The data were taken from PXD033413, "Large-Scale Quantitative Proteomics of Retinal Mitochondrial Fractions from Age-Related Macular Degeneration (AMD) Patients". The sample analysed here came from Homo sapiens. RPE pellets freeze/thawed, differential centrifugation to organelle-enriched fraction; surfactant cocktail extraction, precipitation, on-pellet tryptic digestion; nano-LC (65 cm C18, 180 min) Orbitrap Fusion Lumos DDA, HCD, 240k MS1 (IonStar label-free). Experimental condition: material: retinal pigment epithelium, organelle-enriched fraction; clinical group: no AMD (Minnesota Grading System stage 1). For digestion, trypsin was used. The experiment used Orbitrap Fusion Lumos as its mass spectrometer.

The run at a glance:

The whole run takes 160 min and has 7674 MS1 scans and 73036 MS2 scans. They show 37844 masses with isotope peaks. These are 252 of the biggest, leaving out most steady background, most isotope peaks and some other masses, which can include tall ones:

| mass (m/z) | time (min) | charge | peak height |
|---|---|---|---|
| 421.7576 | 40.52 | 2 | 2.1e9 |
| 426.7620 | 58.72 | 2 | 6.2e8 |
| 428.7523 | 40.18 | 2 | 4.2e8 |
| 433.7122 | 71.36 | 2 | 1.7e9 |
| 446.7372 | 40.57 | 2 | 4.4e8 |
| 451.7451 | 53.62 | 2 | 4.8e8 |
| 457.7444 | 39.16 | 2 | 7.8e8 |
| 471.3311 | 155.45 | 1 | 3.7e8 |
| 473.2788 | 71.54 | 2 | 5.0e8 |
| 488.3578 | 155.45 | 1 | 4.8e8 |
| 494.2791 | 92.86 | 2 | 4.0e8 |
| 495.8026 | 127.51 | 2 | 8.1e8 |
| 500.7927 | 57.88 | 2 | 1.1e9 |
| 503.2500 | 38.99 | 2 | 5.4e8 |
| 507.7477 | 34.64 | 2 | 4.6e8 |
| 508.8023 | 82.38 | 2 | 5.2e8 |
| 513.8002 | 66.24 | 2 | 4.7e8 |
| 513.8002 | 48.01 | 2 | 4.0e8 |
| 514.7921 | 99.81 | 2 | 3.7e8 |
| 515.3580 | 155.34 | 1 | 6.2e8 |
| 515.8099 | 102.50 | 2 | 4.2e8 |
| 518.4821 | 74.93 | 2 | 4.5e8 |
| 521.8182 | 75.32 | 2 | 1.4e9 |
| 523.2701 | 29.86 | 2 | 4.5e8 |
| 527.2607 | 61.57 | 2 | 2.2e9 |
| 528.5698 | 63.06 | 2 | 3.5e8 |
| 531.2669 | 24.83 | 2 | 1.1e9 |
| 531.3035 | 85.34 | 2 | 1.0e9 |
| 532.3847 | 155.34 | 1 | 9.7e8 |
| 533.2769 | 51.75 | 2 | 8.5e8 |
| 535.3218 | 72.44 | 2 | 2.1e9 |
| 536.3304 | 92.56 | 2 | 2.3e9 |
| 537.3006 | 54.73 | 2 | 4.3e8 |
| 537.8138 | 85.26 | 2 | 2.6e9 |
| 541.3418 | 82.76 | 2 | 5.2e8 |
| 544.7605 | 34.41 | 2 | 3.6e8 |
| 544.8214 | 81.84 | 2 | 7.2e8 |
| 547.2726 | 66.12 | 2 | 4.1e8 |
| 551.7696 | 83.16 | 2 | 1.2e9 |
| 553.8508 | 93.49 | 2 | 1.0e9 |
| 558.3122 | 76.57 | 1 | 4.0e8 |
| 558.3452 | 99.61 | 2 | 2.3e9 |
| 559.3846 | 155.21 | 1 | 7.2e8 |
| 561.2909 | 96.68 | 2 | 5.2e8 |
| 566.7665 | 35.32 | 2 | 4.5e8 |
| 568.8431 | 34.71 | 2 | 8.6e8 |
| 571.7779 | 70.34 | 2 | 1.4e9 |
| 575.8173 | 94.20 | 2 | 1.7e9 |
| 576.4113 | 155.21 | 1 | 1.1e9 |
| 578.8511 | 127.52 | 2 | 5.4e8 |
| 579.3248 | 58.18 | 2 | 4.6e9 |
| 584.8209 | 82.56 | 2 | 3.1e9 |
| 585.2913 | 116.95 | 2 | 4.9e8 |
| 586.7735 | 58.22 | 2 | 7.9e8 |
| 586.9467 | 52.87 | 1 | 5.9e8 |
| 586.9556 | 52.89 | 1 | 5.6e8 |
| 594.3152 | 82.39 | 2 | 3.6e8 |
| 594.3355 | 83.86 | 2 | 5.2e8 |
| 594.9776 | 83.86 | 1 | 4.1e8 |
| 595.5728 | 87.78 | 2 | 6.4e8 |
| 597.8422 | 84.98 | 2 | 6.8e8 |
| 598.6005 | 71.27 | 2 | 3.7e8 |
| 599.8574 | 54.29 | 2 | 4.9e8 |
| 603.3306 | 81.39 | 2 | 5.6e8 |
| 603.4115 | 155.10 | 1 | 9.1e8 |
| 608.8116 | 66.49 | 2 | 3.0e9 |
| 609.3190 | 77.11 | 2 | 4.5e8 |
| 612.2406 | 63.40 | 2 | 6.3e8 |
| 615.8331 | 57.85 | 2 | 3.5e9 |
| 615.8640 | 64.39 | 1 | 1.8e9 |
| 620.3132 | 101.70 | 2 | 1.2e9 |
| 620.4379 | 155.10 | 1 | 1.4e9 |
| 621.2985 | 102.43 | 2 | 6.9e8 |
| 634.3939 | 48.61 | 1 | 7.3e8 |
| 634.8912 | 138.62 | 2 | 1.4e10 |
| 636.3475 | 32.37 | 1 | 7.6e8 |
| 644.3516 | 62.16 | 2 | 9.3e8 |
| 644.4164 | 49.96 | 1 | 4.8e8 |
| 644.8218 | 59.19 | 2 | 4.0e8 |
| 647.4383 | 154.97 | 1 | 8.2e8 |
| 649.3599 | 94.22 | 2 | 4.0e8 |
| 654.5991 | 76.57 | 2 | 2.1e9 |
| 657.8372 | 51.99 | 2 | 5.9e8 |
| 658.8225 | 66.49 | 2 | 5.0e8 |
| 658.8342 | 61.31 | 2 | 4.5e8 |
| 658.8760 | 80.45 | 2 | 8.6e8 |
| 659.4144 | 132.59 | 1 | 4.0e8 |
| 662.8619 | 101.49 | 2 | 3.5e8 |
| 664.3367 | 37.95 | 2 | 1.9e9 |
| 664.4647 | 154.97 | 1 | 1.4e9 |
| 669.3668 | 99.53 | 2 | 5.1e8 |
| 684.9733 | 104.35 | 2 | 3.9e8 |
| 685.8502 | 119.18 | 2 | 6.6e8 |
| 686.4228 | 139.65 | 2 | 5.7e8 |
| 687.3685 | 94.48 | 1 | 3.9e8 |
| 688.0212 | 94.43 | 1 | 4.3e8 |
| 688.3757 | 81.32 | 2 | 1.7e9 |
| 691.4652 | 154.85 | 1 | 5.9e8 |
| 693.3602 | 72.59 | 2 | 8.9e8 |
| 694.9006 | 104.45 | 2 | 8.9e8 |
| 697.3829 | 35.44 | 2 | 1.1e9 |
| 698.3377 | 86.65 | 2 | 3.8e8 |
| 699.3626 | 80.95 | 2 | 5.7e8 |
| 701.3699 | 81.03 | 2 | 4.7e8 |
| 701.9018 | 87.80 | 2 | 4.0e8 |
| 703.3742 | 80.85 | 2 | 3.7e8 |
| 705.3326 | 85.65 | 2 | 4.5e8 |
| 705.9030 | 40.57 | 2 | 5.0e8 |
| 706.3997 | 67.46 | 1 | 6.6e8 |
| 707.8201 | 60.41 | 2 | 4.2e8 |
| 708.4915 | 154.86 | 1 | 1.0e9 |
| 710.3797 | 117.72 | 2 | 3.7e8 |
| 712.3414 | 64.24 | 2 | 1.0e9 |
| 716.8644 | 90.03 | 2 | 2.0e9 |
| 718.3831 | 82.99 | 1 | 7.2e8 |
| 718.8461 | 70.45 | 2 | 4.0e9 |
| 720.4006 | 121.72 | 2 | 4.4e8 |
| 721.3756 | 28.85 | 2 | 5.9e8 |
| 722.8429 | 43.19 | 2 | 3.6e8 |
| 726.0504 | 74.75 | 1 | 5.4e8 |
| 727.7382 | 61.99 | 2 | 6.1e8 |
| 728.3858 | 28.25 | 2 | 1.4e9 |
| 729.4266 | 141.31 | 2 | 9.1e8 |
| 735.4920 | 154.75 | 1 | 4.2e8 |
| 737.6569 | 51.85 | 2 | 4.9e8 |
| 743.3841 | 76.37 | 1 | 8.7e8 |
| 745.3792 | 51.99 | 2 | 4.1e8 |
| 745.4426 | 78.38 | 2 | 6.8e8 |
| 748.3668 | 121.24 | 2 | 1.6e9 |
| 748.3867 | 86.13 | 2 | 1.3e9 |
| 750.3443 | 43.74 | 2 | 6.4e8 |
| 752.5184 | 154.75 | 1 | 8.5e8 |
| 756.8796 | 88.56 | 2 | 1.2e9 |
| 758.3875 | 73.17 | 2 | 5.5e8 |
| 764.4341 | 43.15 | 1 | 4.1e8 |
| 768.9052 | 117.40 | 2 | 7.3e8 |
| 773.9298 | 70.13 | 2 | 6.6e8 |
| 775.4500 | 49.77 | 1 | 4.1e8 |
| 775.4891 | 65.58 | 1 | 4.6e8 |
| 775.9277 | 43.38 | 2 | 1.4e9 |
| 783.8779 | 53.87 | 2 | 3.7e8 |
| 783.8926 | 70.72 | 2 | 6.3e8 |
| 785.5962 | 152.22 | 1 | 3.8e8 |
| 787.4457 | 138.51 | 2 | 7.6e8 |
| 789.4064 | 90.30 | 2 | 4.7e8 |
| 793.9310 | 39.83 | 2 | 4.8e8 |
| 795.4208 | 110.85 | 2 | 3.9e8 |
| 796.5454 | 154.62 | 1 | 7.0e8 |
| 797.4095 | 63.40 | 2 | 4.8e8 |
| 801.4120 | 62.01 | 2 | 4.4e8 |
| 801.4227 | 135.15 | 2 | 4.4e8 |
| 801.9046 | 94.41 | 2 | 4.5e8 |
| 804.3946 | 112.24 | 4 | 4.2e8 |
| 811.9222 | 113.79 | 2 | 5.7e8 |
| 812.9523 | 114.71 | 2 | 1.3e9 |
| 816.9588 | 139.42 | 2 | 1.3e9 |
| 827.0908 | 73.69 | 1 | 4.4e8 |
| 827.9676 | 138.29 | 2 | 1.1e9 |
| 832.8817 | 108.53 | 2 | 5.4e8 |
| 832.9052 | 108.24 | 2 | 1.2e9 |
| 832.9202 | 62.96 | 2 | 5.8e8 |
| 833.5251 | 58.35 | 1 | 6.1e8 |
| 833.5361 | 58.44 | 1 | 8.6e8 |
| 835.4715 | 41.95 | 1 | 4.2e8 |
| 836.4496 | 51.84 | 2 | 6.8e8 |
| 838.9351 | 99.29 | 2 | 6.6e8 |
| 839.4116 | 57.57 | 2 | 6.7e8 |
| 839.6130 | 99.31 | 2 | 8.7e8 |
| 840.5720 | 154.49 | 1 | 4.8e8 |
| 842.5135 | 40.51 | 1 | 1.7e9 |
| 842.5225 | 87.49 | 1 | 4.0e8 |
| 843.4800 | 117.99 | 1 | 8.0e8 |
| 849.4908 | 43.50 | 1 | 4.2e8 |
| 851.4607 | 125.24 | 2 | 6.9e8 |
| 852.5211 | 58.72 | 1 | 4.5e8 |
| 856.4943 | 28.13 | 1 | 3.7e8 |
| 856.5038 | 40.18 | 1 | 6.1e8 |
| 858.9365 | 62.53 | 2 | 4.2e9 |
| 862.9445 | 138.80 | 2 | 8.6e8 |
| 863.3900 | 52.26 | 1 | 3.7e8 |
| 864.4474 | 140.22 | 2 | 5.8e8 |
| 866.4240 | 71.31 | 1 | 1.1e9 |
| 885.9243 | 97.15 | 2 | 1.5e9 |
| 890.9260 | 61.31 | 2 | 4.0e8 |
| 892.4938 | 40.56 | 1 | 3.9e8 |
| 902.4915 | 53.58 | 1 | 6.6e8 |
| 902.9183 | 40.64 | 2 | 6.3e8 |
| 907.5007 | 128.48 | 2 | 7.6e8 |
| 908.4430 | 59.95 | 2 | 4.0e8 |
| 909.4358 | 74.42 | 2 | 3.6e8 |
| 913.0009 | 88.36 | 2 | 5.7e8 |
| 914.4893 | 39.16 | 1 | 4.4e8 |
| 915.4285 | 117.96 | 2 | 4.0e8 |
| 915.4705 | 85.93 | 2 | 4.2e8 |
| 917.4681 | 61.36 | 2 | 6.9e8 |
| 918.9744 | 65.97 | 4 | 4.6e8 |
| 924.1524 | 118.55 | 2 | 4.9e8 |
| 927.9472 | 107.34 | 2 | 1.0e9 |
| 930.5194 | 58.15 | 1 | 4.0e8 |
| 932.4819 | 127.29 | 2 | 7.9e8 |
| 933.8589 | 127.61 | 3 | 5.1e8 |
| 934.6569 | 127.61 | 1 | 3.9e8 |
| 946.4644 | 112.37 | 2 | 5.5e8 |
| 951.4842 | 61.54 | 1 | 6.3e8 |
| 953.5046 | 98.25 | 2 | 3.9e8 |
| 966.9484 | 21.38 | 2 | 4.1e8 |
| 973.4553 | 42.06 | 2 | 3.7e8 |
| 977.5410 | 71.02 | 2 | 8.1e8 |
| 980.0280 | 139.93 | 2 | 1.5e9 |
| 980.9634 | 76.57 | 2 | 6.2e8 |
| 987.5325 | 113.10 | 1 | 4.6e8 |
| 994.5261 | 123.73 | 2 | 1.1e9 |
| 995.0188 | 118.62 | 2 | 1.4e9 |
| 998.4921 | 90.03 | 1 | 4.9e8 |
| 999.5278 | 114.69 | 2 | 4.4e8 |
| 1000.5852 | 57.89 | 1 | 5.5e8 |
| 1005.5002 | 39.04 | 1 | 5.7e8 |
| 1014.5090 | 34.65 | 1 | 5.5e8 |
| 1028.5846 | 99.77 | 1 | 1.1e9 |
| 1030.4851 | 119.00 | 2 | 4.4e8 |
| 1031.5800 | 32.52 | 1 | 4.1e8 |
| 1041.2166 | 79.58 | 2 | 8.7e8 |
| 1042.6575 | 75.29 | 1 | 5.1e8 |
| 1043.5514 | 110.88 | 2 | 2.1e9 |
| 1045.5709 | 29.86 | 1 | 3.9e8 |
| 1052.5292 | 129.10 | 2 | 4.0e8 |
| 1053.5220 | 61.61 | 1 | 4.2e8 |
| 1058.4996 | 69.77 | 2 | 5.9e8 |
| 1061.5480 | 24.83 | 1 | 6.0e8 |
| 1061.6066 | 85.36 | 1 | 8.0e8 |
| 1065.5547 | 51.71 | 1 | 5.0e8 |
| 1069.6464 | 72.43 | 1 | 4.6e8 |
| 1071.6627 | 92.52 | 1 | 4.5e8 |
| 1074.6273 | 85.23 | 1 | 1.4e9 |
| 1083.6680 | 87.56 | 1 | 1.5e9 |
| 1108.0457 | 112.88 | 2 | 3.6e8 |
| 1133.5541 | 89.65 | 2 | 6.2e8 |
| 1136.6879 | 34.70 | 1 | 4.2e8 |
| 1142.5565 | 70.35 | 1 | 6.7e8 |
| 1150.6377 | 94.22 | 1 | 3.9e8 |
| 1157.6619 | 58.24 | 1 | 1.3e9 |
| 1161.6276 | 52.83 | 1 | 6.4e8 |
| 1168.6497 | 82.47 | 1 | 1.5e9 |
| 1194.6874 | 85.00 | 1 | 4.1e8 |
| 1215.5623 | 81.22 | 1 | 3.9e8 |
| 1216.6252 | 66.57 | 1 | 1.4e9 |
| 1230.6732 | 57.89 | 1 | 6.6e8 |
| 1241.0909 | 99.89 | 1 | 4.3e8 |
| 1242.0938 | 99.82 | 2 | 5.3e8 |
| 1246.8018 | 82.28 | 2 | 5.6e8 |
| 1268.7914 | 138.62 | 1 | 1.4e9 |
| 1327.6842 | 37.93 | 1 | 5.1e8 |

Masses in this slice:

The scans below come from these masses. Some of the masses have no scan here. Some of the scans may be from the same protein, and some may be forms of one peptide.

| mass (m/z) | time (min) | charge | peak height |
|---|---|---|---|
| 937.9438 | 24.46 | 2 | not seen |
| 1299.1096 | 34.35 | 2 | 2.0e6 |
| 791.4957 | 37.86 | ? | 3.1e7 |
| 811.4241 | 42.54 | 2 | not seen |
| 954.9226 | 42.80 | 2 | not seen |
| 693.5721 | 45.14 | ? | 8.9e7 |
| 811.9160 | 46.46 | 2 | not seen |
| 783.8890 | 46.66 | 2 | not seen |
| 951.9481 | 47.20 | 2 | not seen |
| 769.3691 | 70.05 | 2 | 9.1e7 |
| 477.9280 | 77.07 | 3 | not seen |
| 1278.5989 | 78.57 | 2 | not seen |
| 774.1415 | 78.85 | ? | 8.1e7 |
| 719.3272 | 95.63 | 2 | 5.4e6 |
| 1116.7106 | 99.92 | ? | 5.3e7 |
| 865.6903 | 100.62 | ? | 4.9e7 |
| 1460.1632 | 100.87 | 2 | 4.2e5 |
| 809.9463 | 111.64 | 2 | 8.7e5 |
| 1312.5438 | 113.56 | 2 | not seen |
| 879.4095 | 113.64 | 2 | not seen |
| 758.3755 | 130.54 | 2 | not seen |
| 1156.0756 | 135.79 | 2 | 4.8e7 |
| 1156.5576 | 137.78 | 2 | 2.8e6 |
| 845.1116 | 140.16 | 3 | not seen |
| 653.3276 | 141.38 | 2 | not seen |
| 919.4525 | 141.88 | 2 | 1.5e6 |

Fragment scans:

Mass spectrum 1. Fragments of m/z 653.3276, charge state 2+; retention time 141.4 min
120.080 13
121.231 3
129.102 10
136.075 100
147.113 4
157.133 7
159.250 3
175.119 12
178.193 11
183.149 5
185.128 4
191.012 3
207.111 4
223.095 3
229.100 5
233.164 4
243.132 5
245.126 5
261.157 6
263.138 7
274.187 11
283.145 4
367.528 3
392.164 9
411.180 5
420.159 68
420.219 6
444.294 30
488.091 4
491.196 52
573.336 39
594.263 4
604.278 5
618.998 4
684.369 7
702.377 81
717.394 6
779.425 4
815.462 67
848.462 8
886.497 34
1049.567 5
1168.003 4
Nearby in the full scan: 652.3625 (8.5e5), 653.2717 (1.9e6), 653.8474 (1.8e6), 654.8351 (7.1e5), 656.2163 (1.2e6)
Fragment matches:
Y immonium: 136.075
AL-CO internal: 157.133
y(1): 175.119
AL internal: 185.128
a(2): 229.100
LE internal: 243.132
y(2): 274.187
a(3): 392.164
b(3): 420.159
y(4): 444.294
b(4): 491.196
y(5): 573.336
b(5): 604.278
y(6)-H2O: 684.369
y(6): 702.377
y(7): 815.462
y(8): 886.497
y(9): 1049.567
Peptide matches:
#1 C(pyrocam)LYALEEGIVR | medium, 75%
#2 none of these | very low, 25%
From: Large ribosomal subunit protein bL27m (MRPL27, Q9P0M9), if the peptide is right

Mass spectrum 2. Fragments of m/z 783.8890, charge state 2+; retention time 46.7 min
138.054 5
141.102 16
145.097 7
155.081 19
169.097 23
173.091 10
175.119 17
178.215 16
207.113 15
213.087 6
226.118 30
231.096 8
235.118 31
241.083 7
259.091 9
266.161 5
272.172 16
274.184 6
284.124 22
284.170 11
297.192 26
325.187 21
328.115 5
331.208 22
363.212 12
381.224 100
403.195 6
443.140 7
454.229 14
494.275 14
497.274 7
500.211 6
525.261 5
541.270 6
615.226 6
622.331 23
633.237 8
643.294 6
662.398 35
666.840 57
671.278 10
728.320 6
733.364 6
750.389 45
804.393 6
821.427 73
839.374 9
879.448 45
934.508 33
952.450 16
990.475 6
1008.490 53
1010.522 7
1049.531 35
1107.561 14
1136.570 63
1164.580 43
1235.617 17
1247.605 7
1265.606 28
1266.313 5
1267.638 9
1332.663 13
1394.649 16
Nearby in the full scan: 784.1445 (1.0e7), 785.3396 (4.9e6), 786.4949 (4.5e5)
Fragment matches:
a(2): 207.113
PAG internal: 226.118
y(2)-H2O: 266.161
y(2): 284.170
PAGV internal: 325.187
y(3)-H2O: 363.212
y(3): 381.224
b(4): 403.195
PAGVE internal: 454.229
b(6)-H2O: 541.270
y(6): 662.398
y(13)++: 666.840
y(8): 879.448
y(9)-H2O: 990.475
y(9): 1008.490
y(10): 1107.561
y(11): 1164.580
y(12): 1235.617
b(13)-H2O: 1265.606
y(13): 1332.663
Peptide matches:
#1 FSPAGVEGC(cam)PALPHK | high, 99%
From: Alpha-aminoadipic semialdehyde synthase, mitochondrial (AASS, Q9UDR5)

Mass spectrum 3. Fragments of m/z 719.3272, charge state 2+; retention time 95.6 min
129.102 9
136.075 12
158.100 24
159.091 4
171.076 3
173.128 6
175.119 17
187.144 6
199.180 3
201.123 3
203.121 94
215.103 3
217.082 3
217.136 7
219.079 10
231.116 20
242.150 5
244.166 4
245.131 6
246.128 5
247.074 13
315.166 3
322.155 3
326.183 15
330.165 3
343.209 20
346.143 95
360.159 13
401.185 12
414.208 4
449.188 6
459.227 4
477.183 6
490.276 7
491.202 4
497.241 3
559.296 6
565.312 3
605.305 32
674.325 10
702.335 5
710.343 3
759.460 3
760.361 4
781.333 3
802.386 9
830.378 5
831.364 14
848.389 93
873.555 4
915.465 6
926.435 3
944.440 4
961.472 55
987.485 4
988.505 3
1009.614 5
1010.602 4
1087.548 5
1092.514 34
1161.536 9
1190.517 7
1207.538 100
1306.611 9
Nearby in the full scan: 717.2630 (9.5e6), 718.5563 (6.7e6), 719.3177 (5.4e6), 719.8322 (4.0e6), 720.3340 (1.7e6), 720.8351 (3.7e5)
Fragment matches:
y(1): 175.119
a(2): 203.121
VD internal: 215.103
ML-CO internal: 217.136
DM-CO internal: 219.079
b(2): 231.116
LQ internal: 242.150
ML internal: 245.131
DM internal: 247.074
y(3)-NH3: 326.183
y(3): 343.209
b(3): 346.143
DML internal: 360.159
a(4): 449.188
VDML internal: 459.227
b(4): 477.183
y(4): 490.276
y(5): 605.305
y(7)-H2O: 830.378
y(7)-NH3: 831.364
y(7): 848.389
y(8)-NH3: 944.440
y(8): 961.472
y(9): 1092.514
y(10)-NH3: 1190.517
y(10): 1207.538
y(11): 1306.611
Peptide matches:
#1 MVDMLQDS(fo)FPAR | fairly high, 90%
From: Retinaldehyde-binding protein 1 (RLBP1, P12271)

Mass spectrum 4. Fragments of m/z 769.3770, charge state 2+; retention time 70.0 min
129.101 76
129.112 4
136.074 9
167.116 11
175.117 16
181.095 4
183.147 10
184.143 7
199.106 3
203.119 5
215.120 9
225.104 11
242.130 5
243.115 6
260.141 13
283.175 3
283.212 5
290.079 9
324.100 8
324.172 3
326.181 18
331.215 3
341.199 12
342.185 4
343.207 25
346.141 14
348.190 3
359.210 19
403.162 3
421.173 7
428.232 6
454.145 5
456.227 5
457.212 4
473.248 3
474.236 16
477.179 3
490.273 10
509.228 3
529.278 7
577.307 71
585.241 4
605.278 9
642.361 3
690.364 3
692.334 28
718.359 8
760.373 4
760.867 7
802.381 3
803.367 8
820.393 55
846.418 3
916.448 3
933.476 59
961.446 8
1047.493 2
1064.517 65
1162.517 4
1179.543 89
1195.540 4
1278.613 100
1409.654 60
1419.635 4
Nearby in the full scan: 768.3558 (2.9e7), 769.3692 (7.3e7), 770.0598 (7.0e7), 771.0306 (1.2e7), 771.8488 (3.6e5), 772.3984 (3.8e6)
Compared with scan 3, the neutral mass is about 100.10 Da heavier. The peaks in common include that scan's y(1), y(3) and y(4).
Fragment matches:
R immonium: 129.112
y(1): 175.117
b(2)-H2O: 242.130
b(2)-NH3: 243.115
b(2): 260.141
y(3)-NH3: 326.181
a(3): 331.215
b(3)-H2O: 341.199
b(3)-NH3: 342.185
y(3): 343.207
MVD internal: 346.141
b(3): 359.210
b(4)-H2O: 456.227
b(4)-NH3: 457.212
y(4)-NH3: 473.248
b(4): 474.236
MVDM internal: 477.179
y(4): 490.273
y(5): 577.307
b(5): 605.278
a(6): 690.364
y(6): 692.334
b(6): 718.359
prec-H2O++: 760.373
prec-NH3++: 760.867
y(7)-H2O: 802.381
y(7)-NH3: 803.367
y(7): 820.393
b(7): 846.418
y(8)-NH3: 916.448
y(8): 933.476
b(8): 961.446
y(9)-NH3: 1047.493
y(9): 1064.517
y(10)-NH3: 1162.517
y(10): 1179.543
b(10): 1195.540
y(11): 1278.613
y(12): 1409.654
Peptide matches:
#1 KMVDMLQDSFPAR | high, 99%
From: Retinaldehyde-binding protein 1 (RLBP1, P12271)

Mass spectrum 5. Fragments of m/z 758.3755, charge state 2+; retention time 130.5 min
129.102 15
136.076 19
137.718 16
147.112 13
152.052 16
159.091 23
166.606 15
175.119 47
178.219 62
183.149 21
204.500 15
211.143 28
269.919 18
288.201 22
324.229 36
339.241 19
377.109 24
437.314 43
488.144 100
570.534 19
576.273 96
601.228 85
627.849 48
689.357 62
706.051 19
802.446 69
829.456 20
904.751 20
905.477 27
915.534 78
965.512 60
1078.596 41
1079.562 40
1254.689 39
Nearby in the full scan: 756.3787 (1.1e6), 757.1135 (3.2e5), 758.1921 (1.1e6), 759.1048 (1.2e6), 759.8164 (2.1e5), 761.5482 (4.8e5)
Fragment matches:
y(1): 175.119
b(3): 377.109
b(4): 488.144
y(5): 576.273
b(5): 601.228
y(11)++: 627.849
y(6): 689.357
y(7): 802.446
y(8): 915.534
y(11): 1254.689
Peptide matches:
#1 C(cam)TDQ(-nh3)LLLLGQTDR | medium, 75%
#2 none of these | very low, 25%
From: WD repeat-containing protein 11 (WDR11, Q9BZH6), if the peptide is right

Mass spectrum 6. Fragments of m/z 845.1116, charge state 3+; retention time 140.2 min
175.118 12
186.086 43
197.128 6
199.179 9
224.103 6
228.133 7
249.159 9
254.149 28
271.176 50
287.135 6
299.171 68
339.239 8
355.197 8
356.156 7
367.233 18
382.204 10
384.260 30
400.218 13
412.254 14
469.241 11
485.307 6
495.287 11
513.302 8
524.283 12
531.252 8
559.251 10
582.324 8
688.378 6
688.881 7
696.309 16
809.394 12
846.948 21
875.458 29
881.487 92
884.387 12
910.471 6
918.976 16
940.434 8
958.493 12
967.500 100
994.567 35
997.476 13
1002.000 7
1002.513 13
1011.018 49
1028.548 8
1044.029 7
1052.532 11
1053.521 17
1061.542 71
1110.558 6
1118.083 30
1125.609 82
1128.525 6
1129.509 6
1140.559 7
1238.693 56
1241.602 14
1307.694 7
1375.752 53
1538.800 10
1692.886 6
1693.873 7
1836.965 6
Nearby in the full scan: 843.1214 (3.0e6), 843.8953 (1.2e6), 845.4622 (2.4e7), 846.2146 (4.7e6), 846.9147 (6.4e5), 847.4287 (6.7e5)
Fragment matches:
y(1): 175.118
b(3): 186.086
a(4): 271.176
b(4): 299.171
a(5): 384.260
b(5): 412.254
a(6): 485.307
b(6)-H2O: 495.287
b(6): 513.302
y(4): 524.283
PSGPGY internal: 559.251
b(7)-H2O: 582.324
y(11)++: 688.378
y(11)++ 13C: 688.881
y(14)++: 846.948
b(18)++: 875.458
y(7): 881.487
y(16)++: 918.976
y(17)-H2O++: 958.493
y(17)++: 967.500
y(8): 994.567
y(18)-NH3++: 1002.513
y(18)++: 1011.018
y(19)-H2O++: 1052.532
y(19)++: 1061.542
y(20)++: 1118.083
y(9): 1125.609
b(13)-H2O: 1140.559
y(10): 1238.693
y(11): 1375.752
y(14): 1692.886
Peptide matches:
#1 GGALLTSPSGPGYHIMLPFITTFR | high, 99%
From: Erlin-1 (ERLIN1, O75477)

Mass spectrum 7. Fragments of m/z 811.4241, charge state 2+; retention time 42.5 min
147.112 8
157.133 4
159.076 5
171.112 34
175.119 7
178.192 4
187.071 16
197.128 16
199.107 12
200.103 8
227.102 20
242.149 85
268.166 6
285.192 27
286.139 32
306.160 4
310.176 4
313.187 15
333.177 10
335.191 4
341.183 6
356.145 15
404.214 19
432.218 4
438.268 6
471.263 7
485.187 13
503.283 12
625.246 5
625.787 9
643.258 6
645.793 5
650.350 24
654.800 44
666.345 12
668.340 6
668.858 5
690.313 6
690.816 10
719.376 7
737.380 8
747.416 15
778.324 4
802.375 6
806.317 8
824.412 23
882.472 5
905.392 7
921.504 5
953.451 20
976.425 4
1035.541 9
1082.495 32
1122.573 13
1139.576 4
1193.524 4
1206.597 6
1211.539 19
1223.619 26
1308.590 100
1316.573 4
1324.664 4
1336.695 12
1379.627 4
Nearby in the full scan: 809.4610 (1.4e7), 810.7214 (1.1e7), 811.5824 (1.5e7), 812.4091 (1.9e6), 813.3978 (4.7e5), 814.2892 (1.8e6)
Fragment matches:
y(1): 147.112
a(2): 159.076
b(2): 187.071
b(3): 286.139
y(2): 310.176
y(3): 438.268
y(5): 650.350
y(12)++: 668.858
y(8): 921.504
y(9): 1035.541
y(10): 1122.573
y(11)-NH3: 1206.597
y(11): 1223.619
y(12): 1336.695
Peptide matches:
#1 DAVITSNGTLPDKYK | high, 99%
From: Alpha-aminoadipic semialdehyde synthase, mitochondrial (AASS, Q9UDR5)
Likely interfering peptide: LGAAPEEESAYVAGEK (2+), giving b(2) 171.112, b(3) 242.149, b(4) 313.187, y(3) 333.177, y(4) 404.214, y(5) 503.283, y(6) 666.345, y(7) 737.380, y(8) 824.412, y(9) 953.451, y(10) 1082.495, y(11) 1211.539, y(12) 1308.590, y(13) 1379.627

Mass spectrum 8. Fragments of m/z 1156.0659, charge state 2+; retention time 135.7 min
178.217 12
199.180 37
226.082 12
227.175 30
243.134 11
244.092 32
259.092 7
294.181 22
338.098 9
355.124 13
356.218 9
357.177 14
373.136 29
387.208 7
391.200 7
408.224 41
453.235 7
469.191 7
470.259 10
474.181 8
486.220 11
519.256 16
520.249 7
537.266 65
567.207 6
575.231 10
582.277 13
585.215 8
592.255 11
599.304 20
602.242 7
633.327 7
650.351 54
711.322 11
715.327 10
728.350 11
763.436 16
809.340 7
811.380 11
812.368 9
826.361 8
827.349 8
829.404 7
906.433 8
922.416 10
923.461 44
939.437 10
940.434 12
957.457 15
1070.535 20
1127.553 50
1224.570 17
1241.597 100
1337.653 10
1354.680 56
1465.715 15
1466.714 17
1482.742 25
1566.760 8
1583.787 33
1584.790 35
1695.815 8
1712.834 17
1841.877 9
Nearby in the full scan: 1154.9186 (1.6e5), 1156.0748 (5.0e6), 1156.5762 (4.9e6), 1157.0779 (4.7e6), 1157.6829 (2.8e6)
Fragment matches:
a(2): 199.180
EN-H2O internal: 226.082
b(2): 227.175
LE internal: 243.134
EN internal: 244.092
EE internal: 259.092
y(2): 294.181
ENE-H2O internal: 355.124
b(3): 356.218
LEN internal: 357.177
ENE internal: 373.136
C(cam)II internal: 387.208
y(3)-NH3: 391.200
y(3): 408.224
b(4)-NH3: 453.235
b(4): 470.259
NEET internal: 474.181
LENE internal: 486.220
y(4)-H2O: 519.256
y(4): 537.266
b(5)-NH3: 582.277
b(5): 599.304
y(5)-NH3: 633.327
y(5): 650.351
b(6)-NH3: 711.322
b(6): 728.350
y(6): 763.436
b(7)-H2O: 811.380
b(7)-NH3: 812.368
y(7)-NH3: 906.433
y(7): 923.461
b(8)-H2O: 939.437
b(8)-NH3: 940.434
b(8): 957.457
b(9): 1070.535
y(9): 1127.553
b(11)-NH3: 1224.570
b(11): 1241.597
y(11)-NH3: 1337.653
y(11): 1354.680
y(12)-NH3: 1465.715
y(12)-NH3 13C: 1466.714
y(12): 1482.742
y(13)-NH3: 1566.760
y(13): 1583.787
y(13) 13C: 1584.790
y(14)-NH3: 1695.815
y(14): 1712.834
y(15): 1841.877
Peptide matches:
#1 LLENEETQINGFC(cam)IIENFK | high, 99%
From: Retinaldehyde-binding protein 1 (RLBP1, P12271)

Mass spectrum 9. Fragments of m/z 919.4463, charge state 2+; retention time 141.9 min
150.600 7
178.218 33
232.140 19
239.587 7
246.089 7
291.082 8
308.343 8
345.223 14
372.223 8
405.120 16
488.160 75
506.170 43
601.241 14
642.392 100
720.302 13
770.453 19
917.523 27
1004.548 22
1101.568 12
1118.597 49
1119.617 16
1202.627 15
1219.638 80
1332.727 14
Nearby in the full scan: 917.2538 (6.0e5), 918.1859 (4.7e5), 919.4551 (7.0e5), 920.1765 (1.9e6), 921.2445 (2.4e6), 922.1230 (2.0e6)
Fragment matches:
y(2): 232.140
b(2): 291.082
y(3): 345.223
b(3): 405.120
b(4)-H2O: 488.160
b(4): 506.170
b(5)-H2O: 601.241
y(6): 642.392
b(6): 720.302
y(7): 770.453
y(8): 917.523
y(9): 1004.548
y(10)-NH3: 1101.568
y(10): 1118.597
y(11)-NH3: 1202.627
y(11): 1219.638
y(12): 1332.727
Peptide matches:
#1 C(pyrocam)FNTLTNSFQPSLLGR | medium, 75%
#2 none of these | very low, 25%
From: Double-stranded RNA-specific adenosine deaminase (ADAR, P55265), if the peptide is right

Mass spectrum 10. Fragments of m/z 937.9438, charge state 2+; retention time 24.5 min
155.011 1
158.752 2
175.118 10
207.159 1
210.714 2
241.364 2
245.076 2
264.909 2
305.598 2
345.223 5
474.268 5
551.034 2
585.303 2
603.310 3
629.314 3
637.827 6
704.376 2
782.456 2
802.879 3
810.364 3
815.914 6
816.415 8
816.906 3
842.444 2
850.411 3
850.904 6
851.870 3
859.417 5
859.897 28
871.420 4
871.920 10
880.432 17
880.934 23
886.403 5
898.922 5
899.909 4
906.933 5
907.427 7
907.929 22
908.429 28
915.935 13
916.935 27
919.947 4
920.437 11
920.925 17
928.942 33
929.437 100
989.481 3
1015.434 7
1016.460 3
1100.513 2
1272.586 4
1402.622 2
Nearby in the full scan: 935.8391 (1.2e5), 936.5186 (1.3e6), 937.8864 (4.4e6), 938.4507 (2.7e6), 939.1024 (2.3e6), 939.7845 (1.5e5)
Fragment matches:
y(1): 175.118
b(2): 245.076
y(3): 345.223
y(4): 474.268
y(5)-H2O: 585.303
y(5): 603.310
y(10)-NH3++: 629.314
y(10)++: 637.827
y(13)++: 815.914
y(13)++ 13C: 816.415
y(7)-H2O: 842.444
b(14)++: 850.904
y(14)-H2O++: 871.420
y(14)-NH3++: 871.920
y(14)++: 880.432
y(14)++ 13C: 880.934
b(7): 886.403
prec-H2O++: 928.942
prec-NH3++: 929.437
b(8): 1015.434
b(10): 1272.586
Peptide matches:
#1 DELNEREETREEAVR | high, 99%
From: Retinaldehyde-binding protein 1 (RLBP1, P12271)

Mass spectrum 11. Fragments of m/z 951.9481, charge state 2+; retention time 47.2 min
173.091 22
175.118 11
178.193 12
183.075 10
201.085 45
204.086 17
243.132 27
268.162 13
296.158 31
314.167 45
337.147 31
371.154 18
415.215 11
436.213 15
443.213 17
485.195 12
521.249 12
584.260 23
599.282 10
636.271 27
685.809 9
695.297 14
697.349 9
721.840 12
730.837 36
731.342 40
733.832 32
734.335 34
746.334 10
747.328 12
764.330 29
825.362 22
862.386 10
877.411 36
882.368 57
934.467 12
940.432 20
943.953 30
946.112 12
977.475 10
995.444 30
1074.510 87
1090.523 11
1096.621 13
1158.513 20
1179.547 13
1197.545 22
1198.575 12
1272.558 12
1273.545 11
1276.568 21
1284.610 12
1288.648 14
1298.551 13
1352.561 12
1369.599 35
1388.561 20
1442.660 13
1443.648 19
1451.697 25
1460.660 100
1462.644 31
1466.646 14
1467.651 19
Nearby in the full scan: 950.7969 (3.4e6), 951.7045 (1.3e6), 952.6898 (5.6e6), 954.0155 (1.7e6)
Fragment matches:
a(2): 173.091
b(2)-H2O: 183.075
b(2): 201.085
b(3)-H2O: 296.158
b(3): 314.167
EPSG internal: 371.154
a(4): 415.215
b(4): 443.213
PSGEN internal: 485.195
y(5): 521.249
PSGENV internal: 584.260
y(6): 636.271
y(14)-H2O++: 721.840
y(14)++: 730.837
y(14)++ 13C: 731.342
y(7)-H2O: 746.334
y(7): 764.330
y(8): 877.411
y(10): 1090.523
y(12): 1276.568
y(14)-H2O: 1442.660
y(14)-NH3: 1443.648
y(14): 1460.660
Peptide matches:
#1 EALEPSGENVIQN(deam)KESTG | fairly high, 90%
From: Erlin-1 (ERLIN1, O75477)

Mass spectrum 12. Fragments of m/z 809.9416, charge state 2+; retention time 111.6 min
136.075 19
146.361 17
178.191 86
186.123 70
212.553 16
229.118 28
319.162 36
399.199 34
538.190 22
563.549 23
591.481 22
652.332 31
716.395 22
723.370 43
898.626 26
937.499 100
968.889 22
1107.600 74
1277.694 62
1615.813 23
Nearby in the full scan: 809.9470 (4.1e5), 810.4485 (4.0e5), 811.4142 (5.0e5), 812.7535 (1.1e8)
Fragment matches:
Y immonium: 136.075
a(2): 186.123
y(3): 319.162
b(4): 399.199
y(6): 652.332
y(7): 723.370
y(9): 937.499
y(11): 1107.600
y(13): 1277.694
Peptide matches:
#1 NVQGLGITIAGYIGDK | fairly high, 90%
From: Multiple PDZ domain protein (MPDZ, O75970)

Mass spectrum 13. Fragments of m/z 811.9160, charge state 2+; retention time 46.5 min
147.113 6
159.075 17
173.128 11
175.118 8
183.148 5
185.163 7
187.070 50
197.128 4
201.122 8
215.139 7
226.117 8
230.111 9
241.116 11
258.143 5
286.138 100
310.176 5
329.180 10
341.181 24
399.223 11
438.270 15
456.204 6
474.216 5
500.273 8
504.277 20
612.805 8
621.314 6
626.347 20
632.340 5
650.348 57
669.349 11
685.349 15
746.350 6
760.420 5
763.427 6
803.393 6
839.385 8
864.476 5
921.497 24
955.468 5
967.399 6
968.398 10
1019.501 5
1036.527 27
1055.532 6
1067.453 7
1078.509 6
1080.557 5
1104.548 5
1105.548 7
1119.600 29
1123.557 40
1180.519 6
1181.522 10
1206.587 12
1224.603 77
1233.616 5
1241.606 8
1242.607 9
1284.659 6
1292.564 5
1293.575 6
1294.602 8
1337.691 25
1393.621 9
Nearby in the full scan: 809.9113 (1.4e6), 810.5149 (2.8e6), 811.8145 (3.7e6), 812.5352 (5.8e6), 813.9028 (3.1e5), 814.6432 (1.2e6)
Relative to scan 7, the neutral mass is about 0.98 Da heavier. Shared peaks include that scan's b(2), b(3), y(1), y(2), y(3), y(5) and y(8). Shifted by that mass, divided by the ion's charge: scan 7's y(9) to 1036.527, y(10) to 1123.557, y(11) to 1224.603, y(12) to 1337.691, y(12)++ to 669.349.
Fragment matches:
y(1): 147.113
a(2): 159.075
b(2): 187.070
IT-H2O internal: 197.128
IT internal: 215.139
a(3): 258.143
b(3): 286.138
y(2): 310.176
PDK internal: 341.181
b(4): 399.223
y(3): 438.270
b(5): 500.273
y(11)++: 612.805
y(5)-H2O: 632.340
y(5): 650.348
y(12)++: 669.349
y(6): 763.427
prec-NH3++: 803.393
y(7): 864.476
y(8): 921.497
b(10)-H2O: 955.468
y(9)-NH3: 1019.501
y(9): 1036.527
y(10)-H2O: 1105.548
y(10): 1123.557
y(11)-H2O: 1206.587
y(11): 1224.603
y(12): 1337.691
Peptide matches:
#1 DAVITSN(deam)GTLPDKYK | high, 99%
From: Alpha-aminoadipic semialdehyde synthase, mitochondrial (AASS, Q9UDR5)

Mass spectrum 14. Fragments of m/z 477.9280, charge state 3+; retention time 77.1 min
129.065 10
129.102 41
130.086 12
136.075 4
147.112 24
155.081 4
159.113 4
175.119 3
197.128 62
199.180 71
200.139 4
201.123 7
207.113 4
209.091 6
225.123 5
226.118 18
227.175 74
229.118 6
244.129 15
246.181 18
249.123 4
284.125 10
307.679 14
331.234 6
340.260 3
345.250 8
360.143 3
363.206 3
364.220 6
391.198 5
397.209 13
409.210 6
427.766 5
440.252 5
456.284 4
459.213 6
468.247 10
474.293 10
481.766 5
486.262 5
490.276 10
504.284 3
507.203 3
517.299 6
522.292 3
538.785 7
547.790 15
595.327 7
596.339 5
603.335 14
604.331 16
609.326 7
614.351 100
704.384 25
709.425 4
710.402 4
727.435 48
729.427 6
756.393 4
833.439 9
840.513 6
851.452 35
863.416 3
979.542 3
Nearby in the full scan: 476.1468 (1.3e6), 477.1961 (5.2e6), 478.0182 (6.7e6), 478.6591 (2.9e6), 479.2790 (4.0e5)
Fragment matches:
y(1)-H2O: 129.102
y(1)-NH3: 130.086
y(1): 147.112
a(2): 197.128
b(2)-H2O: 207.113
b(2): 225.123
y(2): 246.181
y(3): 345.250
TEE internal: 360.143
DKF internal: 391.198
y(4)-H2O: 456.284
y(4): 474.293
y(8)-NH3++: 481.766
y(8)++: 490.276
LDKF internal: 504.284
y(9)-H2O++: 538.785
y(9)++: 547.790
y(10)-H2O++: 595.327
y(5): 603.335
y(10)++: 604.331
y(6): 704.384
y(7)-H2O: 833.439
y(7): 851.452
y(8): 979.542
Peptide matches:
#1 (pyro)-EILDKFTEEVVK | medium, 70%
#2 none of these | very low, 30%
From: 4-trimethylaminobutyraldehyde dehydrogenase (ALDH9A1, P49189), if the peptide is right

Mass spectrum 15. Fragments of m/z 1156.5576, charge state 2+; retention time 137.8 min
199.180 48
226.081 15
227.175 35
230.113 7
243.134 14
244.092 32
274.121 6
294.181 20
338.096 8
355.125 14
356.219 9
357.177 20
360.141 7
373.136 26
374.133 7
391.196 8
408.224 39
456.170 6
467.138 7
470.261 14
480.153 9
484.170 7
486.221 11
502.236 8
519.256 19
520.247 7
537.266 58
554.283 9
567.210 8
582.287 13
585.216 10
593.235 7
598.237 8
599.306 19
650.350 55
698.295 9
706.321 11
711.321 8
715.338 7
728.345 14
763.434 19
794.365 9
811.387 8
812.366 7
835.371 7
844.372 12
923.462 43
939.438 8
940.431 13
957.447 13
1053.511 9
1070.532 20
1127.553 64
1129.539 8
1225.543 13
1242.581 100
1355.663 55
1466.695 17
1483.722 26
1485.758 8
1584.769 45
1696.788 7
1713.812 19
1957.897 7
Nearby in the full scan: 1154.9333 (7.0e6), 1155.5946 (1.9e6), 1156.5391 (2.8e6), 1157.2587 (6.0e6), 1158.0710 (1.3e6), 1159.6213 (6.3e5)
Relative to scan 8, the neutral mass is about 0.98 Da heavier. Shared peaks include scan 8's b(9), y(2), y(3), y(4), y(5), y(6), y(7) and y(9). Moved by the same mass: that scan's b(11) to 1242.581, y(11) to 1355.663, y(12) to 1483.722, y(13) to 1584.769, y(14) to 1713.812.
Fragment matches:
a(2): 199.180
EN-H2O internal: 226.081
b(2): 227.175
TQ internal: 230.113
LE internal: 243.134
EN internal: 244.092
C(cam)I internal: 274.121
y(2): 294.181
ENE-H2O internal: 355.125
b(3): 356.219
LEN internal: 357.177
EET internal: 360.141
ENE internal: 373.136
y(3)-NH3: 391.196
y(3): 408.224
b(4): 470.261
N(deam)GFC(cam) internal: 480.153
LENE internal: 486.221
y(4)-H2O: 519.256
y(4): 537.266
b(5): 599.306
y(5): 650.350
b(6)-NH3: 711.321
b(6): 728.345
y(6): 763.434
b(7)-H2O: 811.387
b(7)-NH3: 812.366
y(7): 923.462
b(8)-H2O: 939.438
b(8)-NH3: 940.431
b(8): 957.447
b(9)-NH3: 1053.511
b(9): 1070.532
y(9): 1127.553
b(11): 1242.581
y(11): 1355.663
y(12)-NH3: 1466.695
y(12): 1483.722
y(13): 1584.769
y(14)-NH3: 1696.788
y(14): 1713.812
Peptide matches:
#1 LLENEETQIN(deam)GFC(cam)IIENFK | high, 99%
From: Retinaldehyde-binding protein 1 (RLBP1, P12271)

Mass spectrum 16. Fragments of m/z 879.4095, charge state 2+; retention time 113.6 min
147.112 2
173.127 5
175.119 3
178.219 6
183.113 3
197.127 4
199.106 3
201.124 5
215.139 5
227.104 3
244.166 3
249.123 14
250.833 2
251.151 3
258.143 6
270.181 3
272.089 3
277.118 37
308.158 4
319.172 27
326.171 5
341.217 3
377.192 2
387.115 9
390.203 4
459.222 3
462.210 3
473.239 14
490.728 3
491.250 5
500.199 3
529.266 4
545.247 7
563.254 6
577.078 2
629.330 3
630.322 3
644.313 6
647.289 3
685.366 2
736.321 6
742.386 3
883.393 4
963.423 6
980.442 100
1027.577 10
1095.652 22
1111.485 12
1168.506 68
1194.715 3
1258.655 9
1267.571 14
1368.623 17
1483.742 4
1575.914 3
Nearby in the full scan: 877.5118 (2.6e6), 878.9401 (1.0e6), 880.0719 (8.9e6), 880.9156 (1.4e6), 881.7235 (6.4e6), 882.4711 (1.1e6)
Fragment matches:
TV-CO internal: 173.127
y(1): 175.119
TV-H2O internal: 183.113
IT-H2O internal: 197.127
TV internal: 201.124
IT internal: 215.139
a(2): 249.123
TVG internal: 258.143
b(2): 277.118
y(3): 319.172
b(3): 390.203
b(4)-H2O: 473.239
y(10)++: 490.728
b(4): 491.250
b(6)-H2O: 629.330
y(8): 736.321
y(9): 883.393
y(10)-NH3: 963.423
y(10): 980.442
y(11): 1111.485
y(12): 1168.506
y(13): 1267.571
y(14): 1368.623
Peptide matches:
#1 FEITVGMPFSSGADGSR | high, 99%
From: Wolframin (WFS1, O76024)

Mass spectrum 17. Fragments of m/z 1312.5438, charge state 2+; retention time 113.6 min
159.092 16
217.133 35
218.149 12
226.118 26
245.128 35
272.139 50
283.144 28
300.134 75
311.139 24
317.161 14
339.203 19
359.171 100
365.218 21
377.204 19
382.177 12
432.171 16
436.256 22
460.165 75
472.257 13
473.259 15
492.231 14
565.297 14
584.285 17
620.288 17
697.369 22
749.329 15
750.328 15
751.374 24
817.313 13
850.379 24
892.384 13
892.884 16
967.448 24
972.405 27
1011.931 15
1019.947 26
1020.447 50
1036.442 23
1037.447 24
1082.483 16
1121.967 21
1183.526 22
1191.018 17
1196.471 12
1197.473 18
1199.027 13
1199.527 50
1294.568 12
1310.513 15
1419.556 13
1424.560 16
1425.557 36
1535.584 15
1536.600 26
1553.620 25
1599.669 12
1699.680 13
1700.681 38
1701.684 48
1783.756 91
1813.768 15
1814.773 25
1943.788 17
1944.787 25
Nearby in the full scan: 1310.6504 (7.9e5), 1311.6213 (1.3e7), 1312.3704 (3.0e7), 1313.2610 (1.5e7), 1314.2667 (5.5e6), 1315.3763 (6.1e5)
Fragment matches:
W immonium: 159.092
y(2): 218.149
a(2): 283.144
b(2): 311.139
y(3): 365.218
b(3): 382.177
QTDS internal: 432.171
y(4): 436.256
PW(ox)C(cam) internal: 460.165
y(5): 565.297
y(6): 751.374
y(15)++: 892.384
y(15)++ 13C: 892.884
y(8): 967.448
y(16)++: 972.405
y(9): 1082.483
y(18)++: 1121.967
y(10): 1183.526
y(11)-NH3: 1294.568
y(13): 1599.669
y(15): 1783.756
y(16): 1943.788
y(16) 13C: 1944.787
Peptide matches:
#1 FYAPW(ox)C(cam)PSC(cam)QQTDSEWEAFAK | low, 50%
#2 FYAP(ox)WC(cam)PSC(cam)QQTDSEWEAFAK | very low, 25%
#3 none of these | very low, 25%
From: Thioredoxin-related transmembrane protein 4 (TMX4, Q9H1E5), if the peptide is right

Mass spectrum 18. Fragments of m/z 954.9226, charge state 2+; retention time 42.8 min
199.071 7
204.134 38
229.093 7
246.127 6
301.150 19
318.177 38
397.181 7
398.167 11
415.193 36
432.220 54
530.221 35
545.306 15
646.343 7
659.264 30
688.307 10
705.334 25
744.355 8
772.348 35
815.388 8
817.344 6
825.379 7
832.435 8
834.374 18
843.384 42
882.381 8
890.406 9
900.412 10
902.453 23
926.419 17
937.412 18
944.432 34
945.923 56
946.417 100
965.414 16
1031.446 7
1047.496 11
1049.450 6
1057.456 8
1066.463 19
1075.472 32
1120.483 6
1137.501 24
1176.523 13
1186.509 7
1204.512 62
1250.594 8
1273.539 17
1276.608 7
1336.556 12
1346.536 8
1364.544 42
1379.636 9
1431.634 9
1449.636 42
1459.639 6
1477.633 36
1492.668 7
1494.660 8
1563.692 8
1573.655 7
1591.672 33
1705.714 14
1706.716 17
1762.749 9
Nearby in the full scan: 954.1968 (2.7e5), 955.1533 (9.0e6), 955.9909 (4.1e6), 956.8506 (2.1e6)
Fragment matches:
y(2): 204.134
NN internal: 229.093
y(3)-NH3: 301.150
y(3): 318.177
b(3)-H2O: 397.181
b(3)-NH3: 398.167
b(3): 415.193
y(4): 432.220
b(4): 530.221
y(5): 545.306
b(5): 659.264
y(6)-NH3: 688.307
y(6): 705.334
a(6): 744.355
b(6): 772.348
a(7): 815.388
y(7)-NH3: 817.344
b(7)-H2O: 825.379
y(7): 834.374
b(7): 843.384
y(15)++: 890.406
b(8)-H2O: 926.419
b(8): 944.432
prec-H2O++: 945.923
prec-NH3++: 946.417
y(8): 965.414
b(9)-H2O: 1057.456
y(9): 1066.463
b(9): 1075.472
y(10)-NH3: 1120.483
y(10): 1137.501
a(10): 1176.523
b(10)-H2O: 1186.509
b(10): 1204.512
y(11): 1250.594
a(11): 1336.556
b(11)-H2O: 1346.536
b(11): 1364.544
y(12): 1379.636
a(12): 1449.636
b(12): 1477.633
y(13): 1494.660
b(13)-H2O: 1573.655
b(13): 1591.672
b(14): 1705.714
b(14) 13C: 1706.716
b(15): 1762.749
Peptide matches:
#1 EREDEIATMEC(cam)INNGK | high, 99%
From: 4-trimethylaminobutyraldehyde dehydrogenase (ALDH9A1, P49189)
Likely interfering peptide: ESLSSEDNSQSVQEELK (2+), giving y(5) 646.343, y(7) 832.435, y(11) 1276.608, y(13) 1492.668

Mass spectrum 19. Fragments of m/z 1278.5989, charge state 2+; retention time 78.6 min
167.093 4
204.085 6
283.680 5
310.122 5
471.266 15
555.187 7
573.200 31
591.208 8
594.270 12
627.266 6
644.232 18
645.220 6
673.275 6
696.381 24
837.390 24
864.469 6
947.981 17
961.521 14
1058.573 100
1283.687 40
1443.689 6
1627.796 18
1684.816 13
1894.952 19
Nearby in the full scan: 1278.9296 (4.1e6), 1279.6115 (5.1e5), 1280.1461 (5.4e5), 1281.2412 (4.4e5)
Fragment matches:
y(4): 471.266
b(5)-H2O: 573.200
b(5): 591.208
b(6)-H2O: 644.232
b(6)-NH3: 645.220
y(6): 696.381
y(8): 864.469
y(18)++: 947.981
y(9): 961.521
y(10): 1058.573
y(12): 1283.687
y(15): 1627.796
y(16): 1684.816
y(18): 1894.952
Peptide matches:
#1 (ac)-MDSNTAPLGPSC(cam)PQPPPAPQPQAR | fairly high, 90%
From: Wolframin (WFS1, O76024)

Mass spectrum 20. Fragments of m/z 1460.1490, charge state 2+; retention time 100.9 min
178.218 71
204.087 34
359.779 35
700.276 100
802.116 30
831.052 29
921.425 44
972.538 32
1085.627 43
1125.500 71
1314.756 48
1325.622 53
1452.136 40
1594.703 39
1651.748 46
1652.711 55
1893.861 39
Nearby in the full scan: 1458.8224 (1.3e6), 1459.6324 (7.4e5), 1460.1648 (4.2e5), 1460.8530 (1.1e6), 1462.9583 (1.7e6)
Fragment matches:
b(6): 700.276
y(7): 921.425
y(9): 1125.500
y(11): 1325.622
b(15): 1594.703
y(15): 1651.748
y(17): 1893.861
Peptide matches:
#1 TPEENEPTQLEGGPDSLGFETLENC(cam)R | low, 60%
#2 none of these | low, 40%
From: N-acetylglucosamine-1-phosphotransferase subunit gamma (GNPTG, Q9UJJ9), if the peptide is right

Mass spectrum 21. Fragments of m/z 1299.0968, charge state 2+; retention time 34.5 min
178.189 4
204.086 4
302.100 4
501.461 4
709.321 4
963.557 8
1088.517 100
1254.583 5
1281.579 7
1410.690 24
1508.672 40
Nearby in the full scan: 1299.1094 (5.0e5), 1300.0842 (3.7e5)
Fragment matches: nothing assigned
Peptide matches: unassigned

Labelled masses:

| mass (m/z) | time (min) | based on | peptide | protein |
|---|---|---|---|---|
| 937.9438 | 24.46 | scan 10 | DELNEREETREEAVR | RLBP1 |
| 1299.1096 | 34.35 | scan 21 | unassigned | - |
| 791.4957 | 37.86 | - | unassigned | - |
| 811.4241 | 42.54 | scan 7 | DAVITSNGTLPDKYK | AASS |
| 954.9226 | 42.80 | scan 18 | EREDEIATMEC(cam)INNGK | ALDH9A1 |
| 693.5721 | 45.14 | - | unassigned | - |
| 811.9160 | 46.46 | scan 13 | DAVITSN(deam)GTLPDKYK | AASS |
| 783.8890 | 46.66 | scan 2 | FSPAGVEGC(cam)PALPHK | AASS |
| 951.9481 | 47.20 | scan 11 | EALEPSGENVIQN(deam)KESTG | ERLIN1 |
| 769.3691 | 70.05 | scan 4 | KMVDMLQDSFPAR | RLBP1 |
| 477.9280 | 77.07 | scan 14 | (pyro)-EILDKFTEEVVK (uncertain) | ALDH9A1, if the peptide is right |
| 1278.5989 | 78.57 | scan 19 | (ac)-MDSNTAPLGPSC(cam)PQPPPAPQPQAR | WFS1 |
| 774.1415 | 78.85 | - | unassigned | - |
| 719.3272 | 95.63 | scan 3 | MVDMLQDS(fo)FPAR | RLBP1 |
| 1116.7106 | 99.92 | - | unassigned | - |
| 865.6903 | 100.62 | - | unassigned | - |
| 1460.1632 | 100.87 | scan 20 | TPEENEPTQLEGGPDSLGFETLENC(cam)R (uncertain) | GNPTG, if the peptide is right |
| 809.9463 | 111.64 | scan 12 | NVQGLGITIAGYIGDK | MPDZ |
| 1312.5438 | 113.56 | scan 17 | FYAPW(ox)C(cam)PSC(cam)QQTDSEWEAFAK (uncertain) | TMX4, if the peptide is right |
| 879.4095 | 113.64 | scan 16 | FEITVGMPFSSGADGSR | WFS1 |
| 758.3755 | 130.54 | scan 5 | C(cam)TDQ(-nh3)LLLLGQTDR (uncertain) | WDR11, if the peptide is right |
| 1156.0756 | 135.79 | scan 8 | LLENEETQINGFC(cam)IIENFK | RLBP1 |
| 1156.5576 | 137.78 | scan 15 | LLENEETQIN(deam)GFC(cam)IIENFK | RLBP1 |
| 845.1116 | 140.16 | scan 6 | GGALLTSPSGPGYHIMLPFITTFR | ERLIN1 |
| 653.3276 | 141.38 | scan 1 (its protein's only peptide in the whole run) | C(pyrocam)LYALEEGIVR (uncertain) | MRPL27, if the peptide is right (rests on one peptide) |
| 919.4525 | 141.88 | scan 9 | C(pyrocam)FNTLTNSFQPSLLGR (uncertain) | ADAR, if the peptide is right |

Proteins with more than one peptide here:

- Scans 2, 7 and 13: 2 peptides of Alpha-aminoadipic semialdehyde synthase, mitochondrial (AASS, Q9UDR5). These scans cover residues 334-348 and 446-460 of its 926 residues.
- Scans 3, 4, 8, 10 and 15: 4 peptides of Retinaldehyde-binding protein 1 (RLBP1, P12271). These scans cover residues 50-64, 187-205 and 222-234 of its 317 residues.
- Scans 6 and 11: 2 peptides of Erlin-1 (ERLIN1, O75477). These scans cover residues 39-62 and 331-348 of its 348 residues.
- Scans 16 and 19: 2 peptides of Wolframin (WFS1, O76024). These scans cover residues 1-24 and 775-791 of its 890 residues.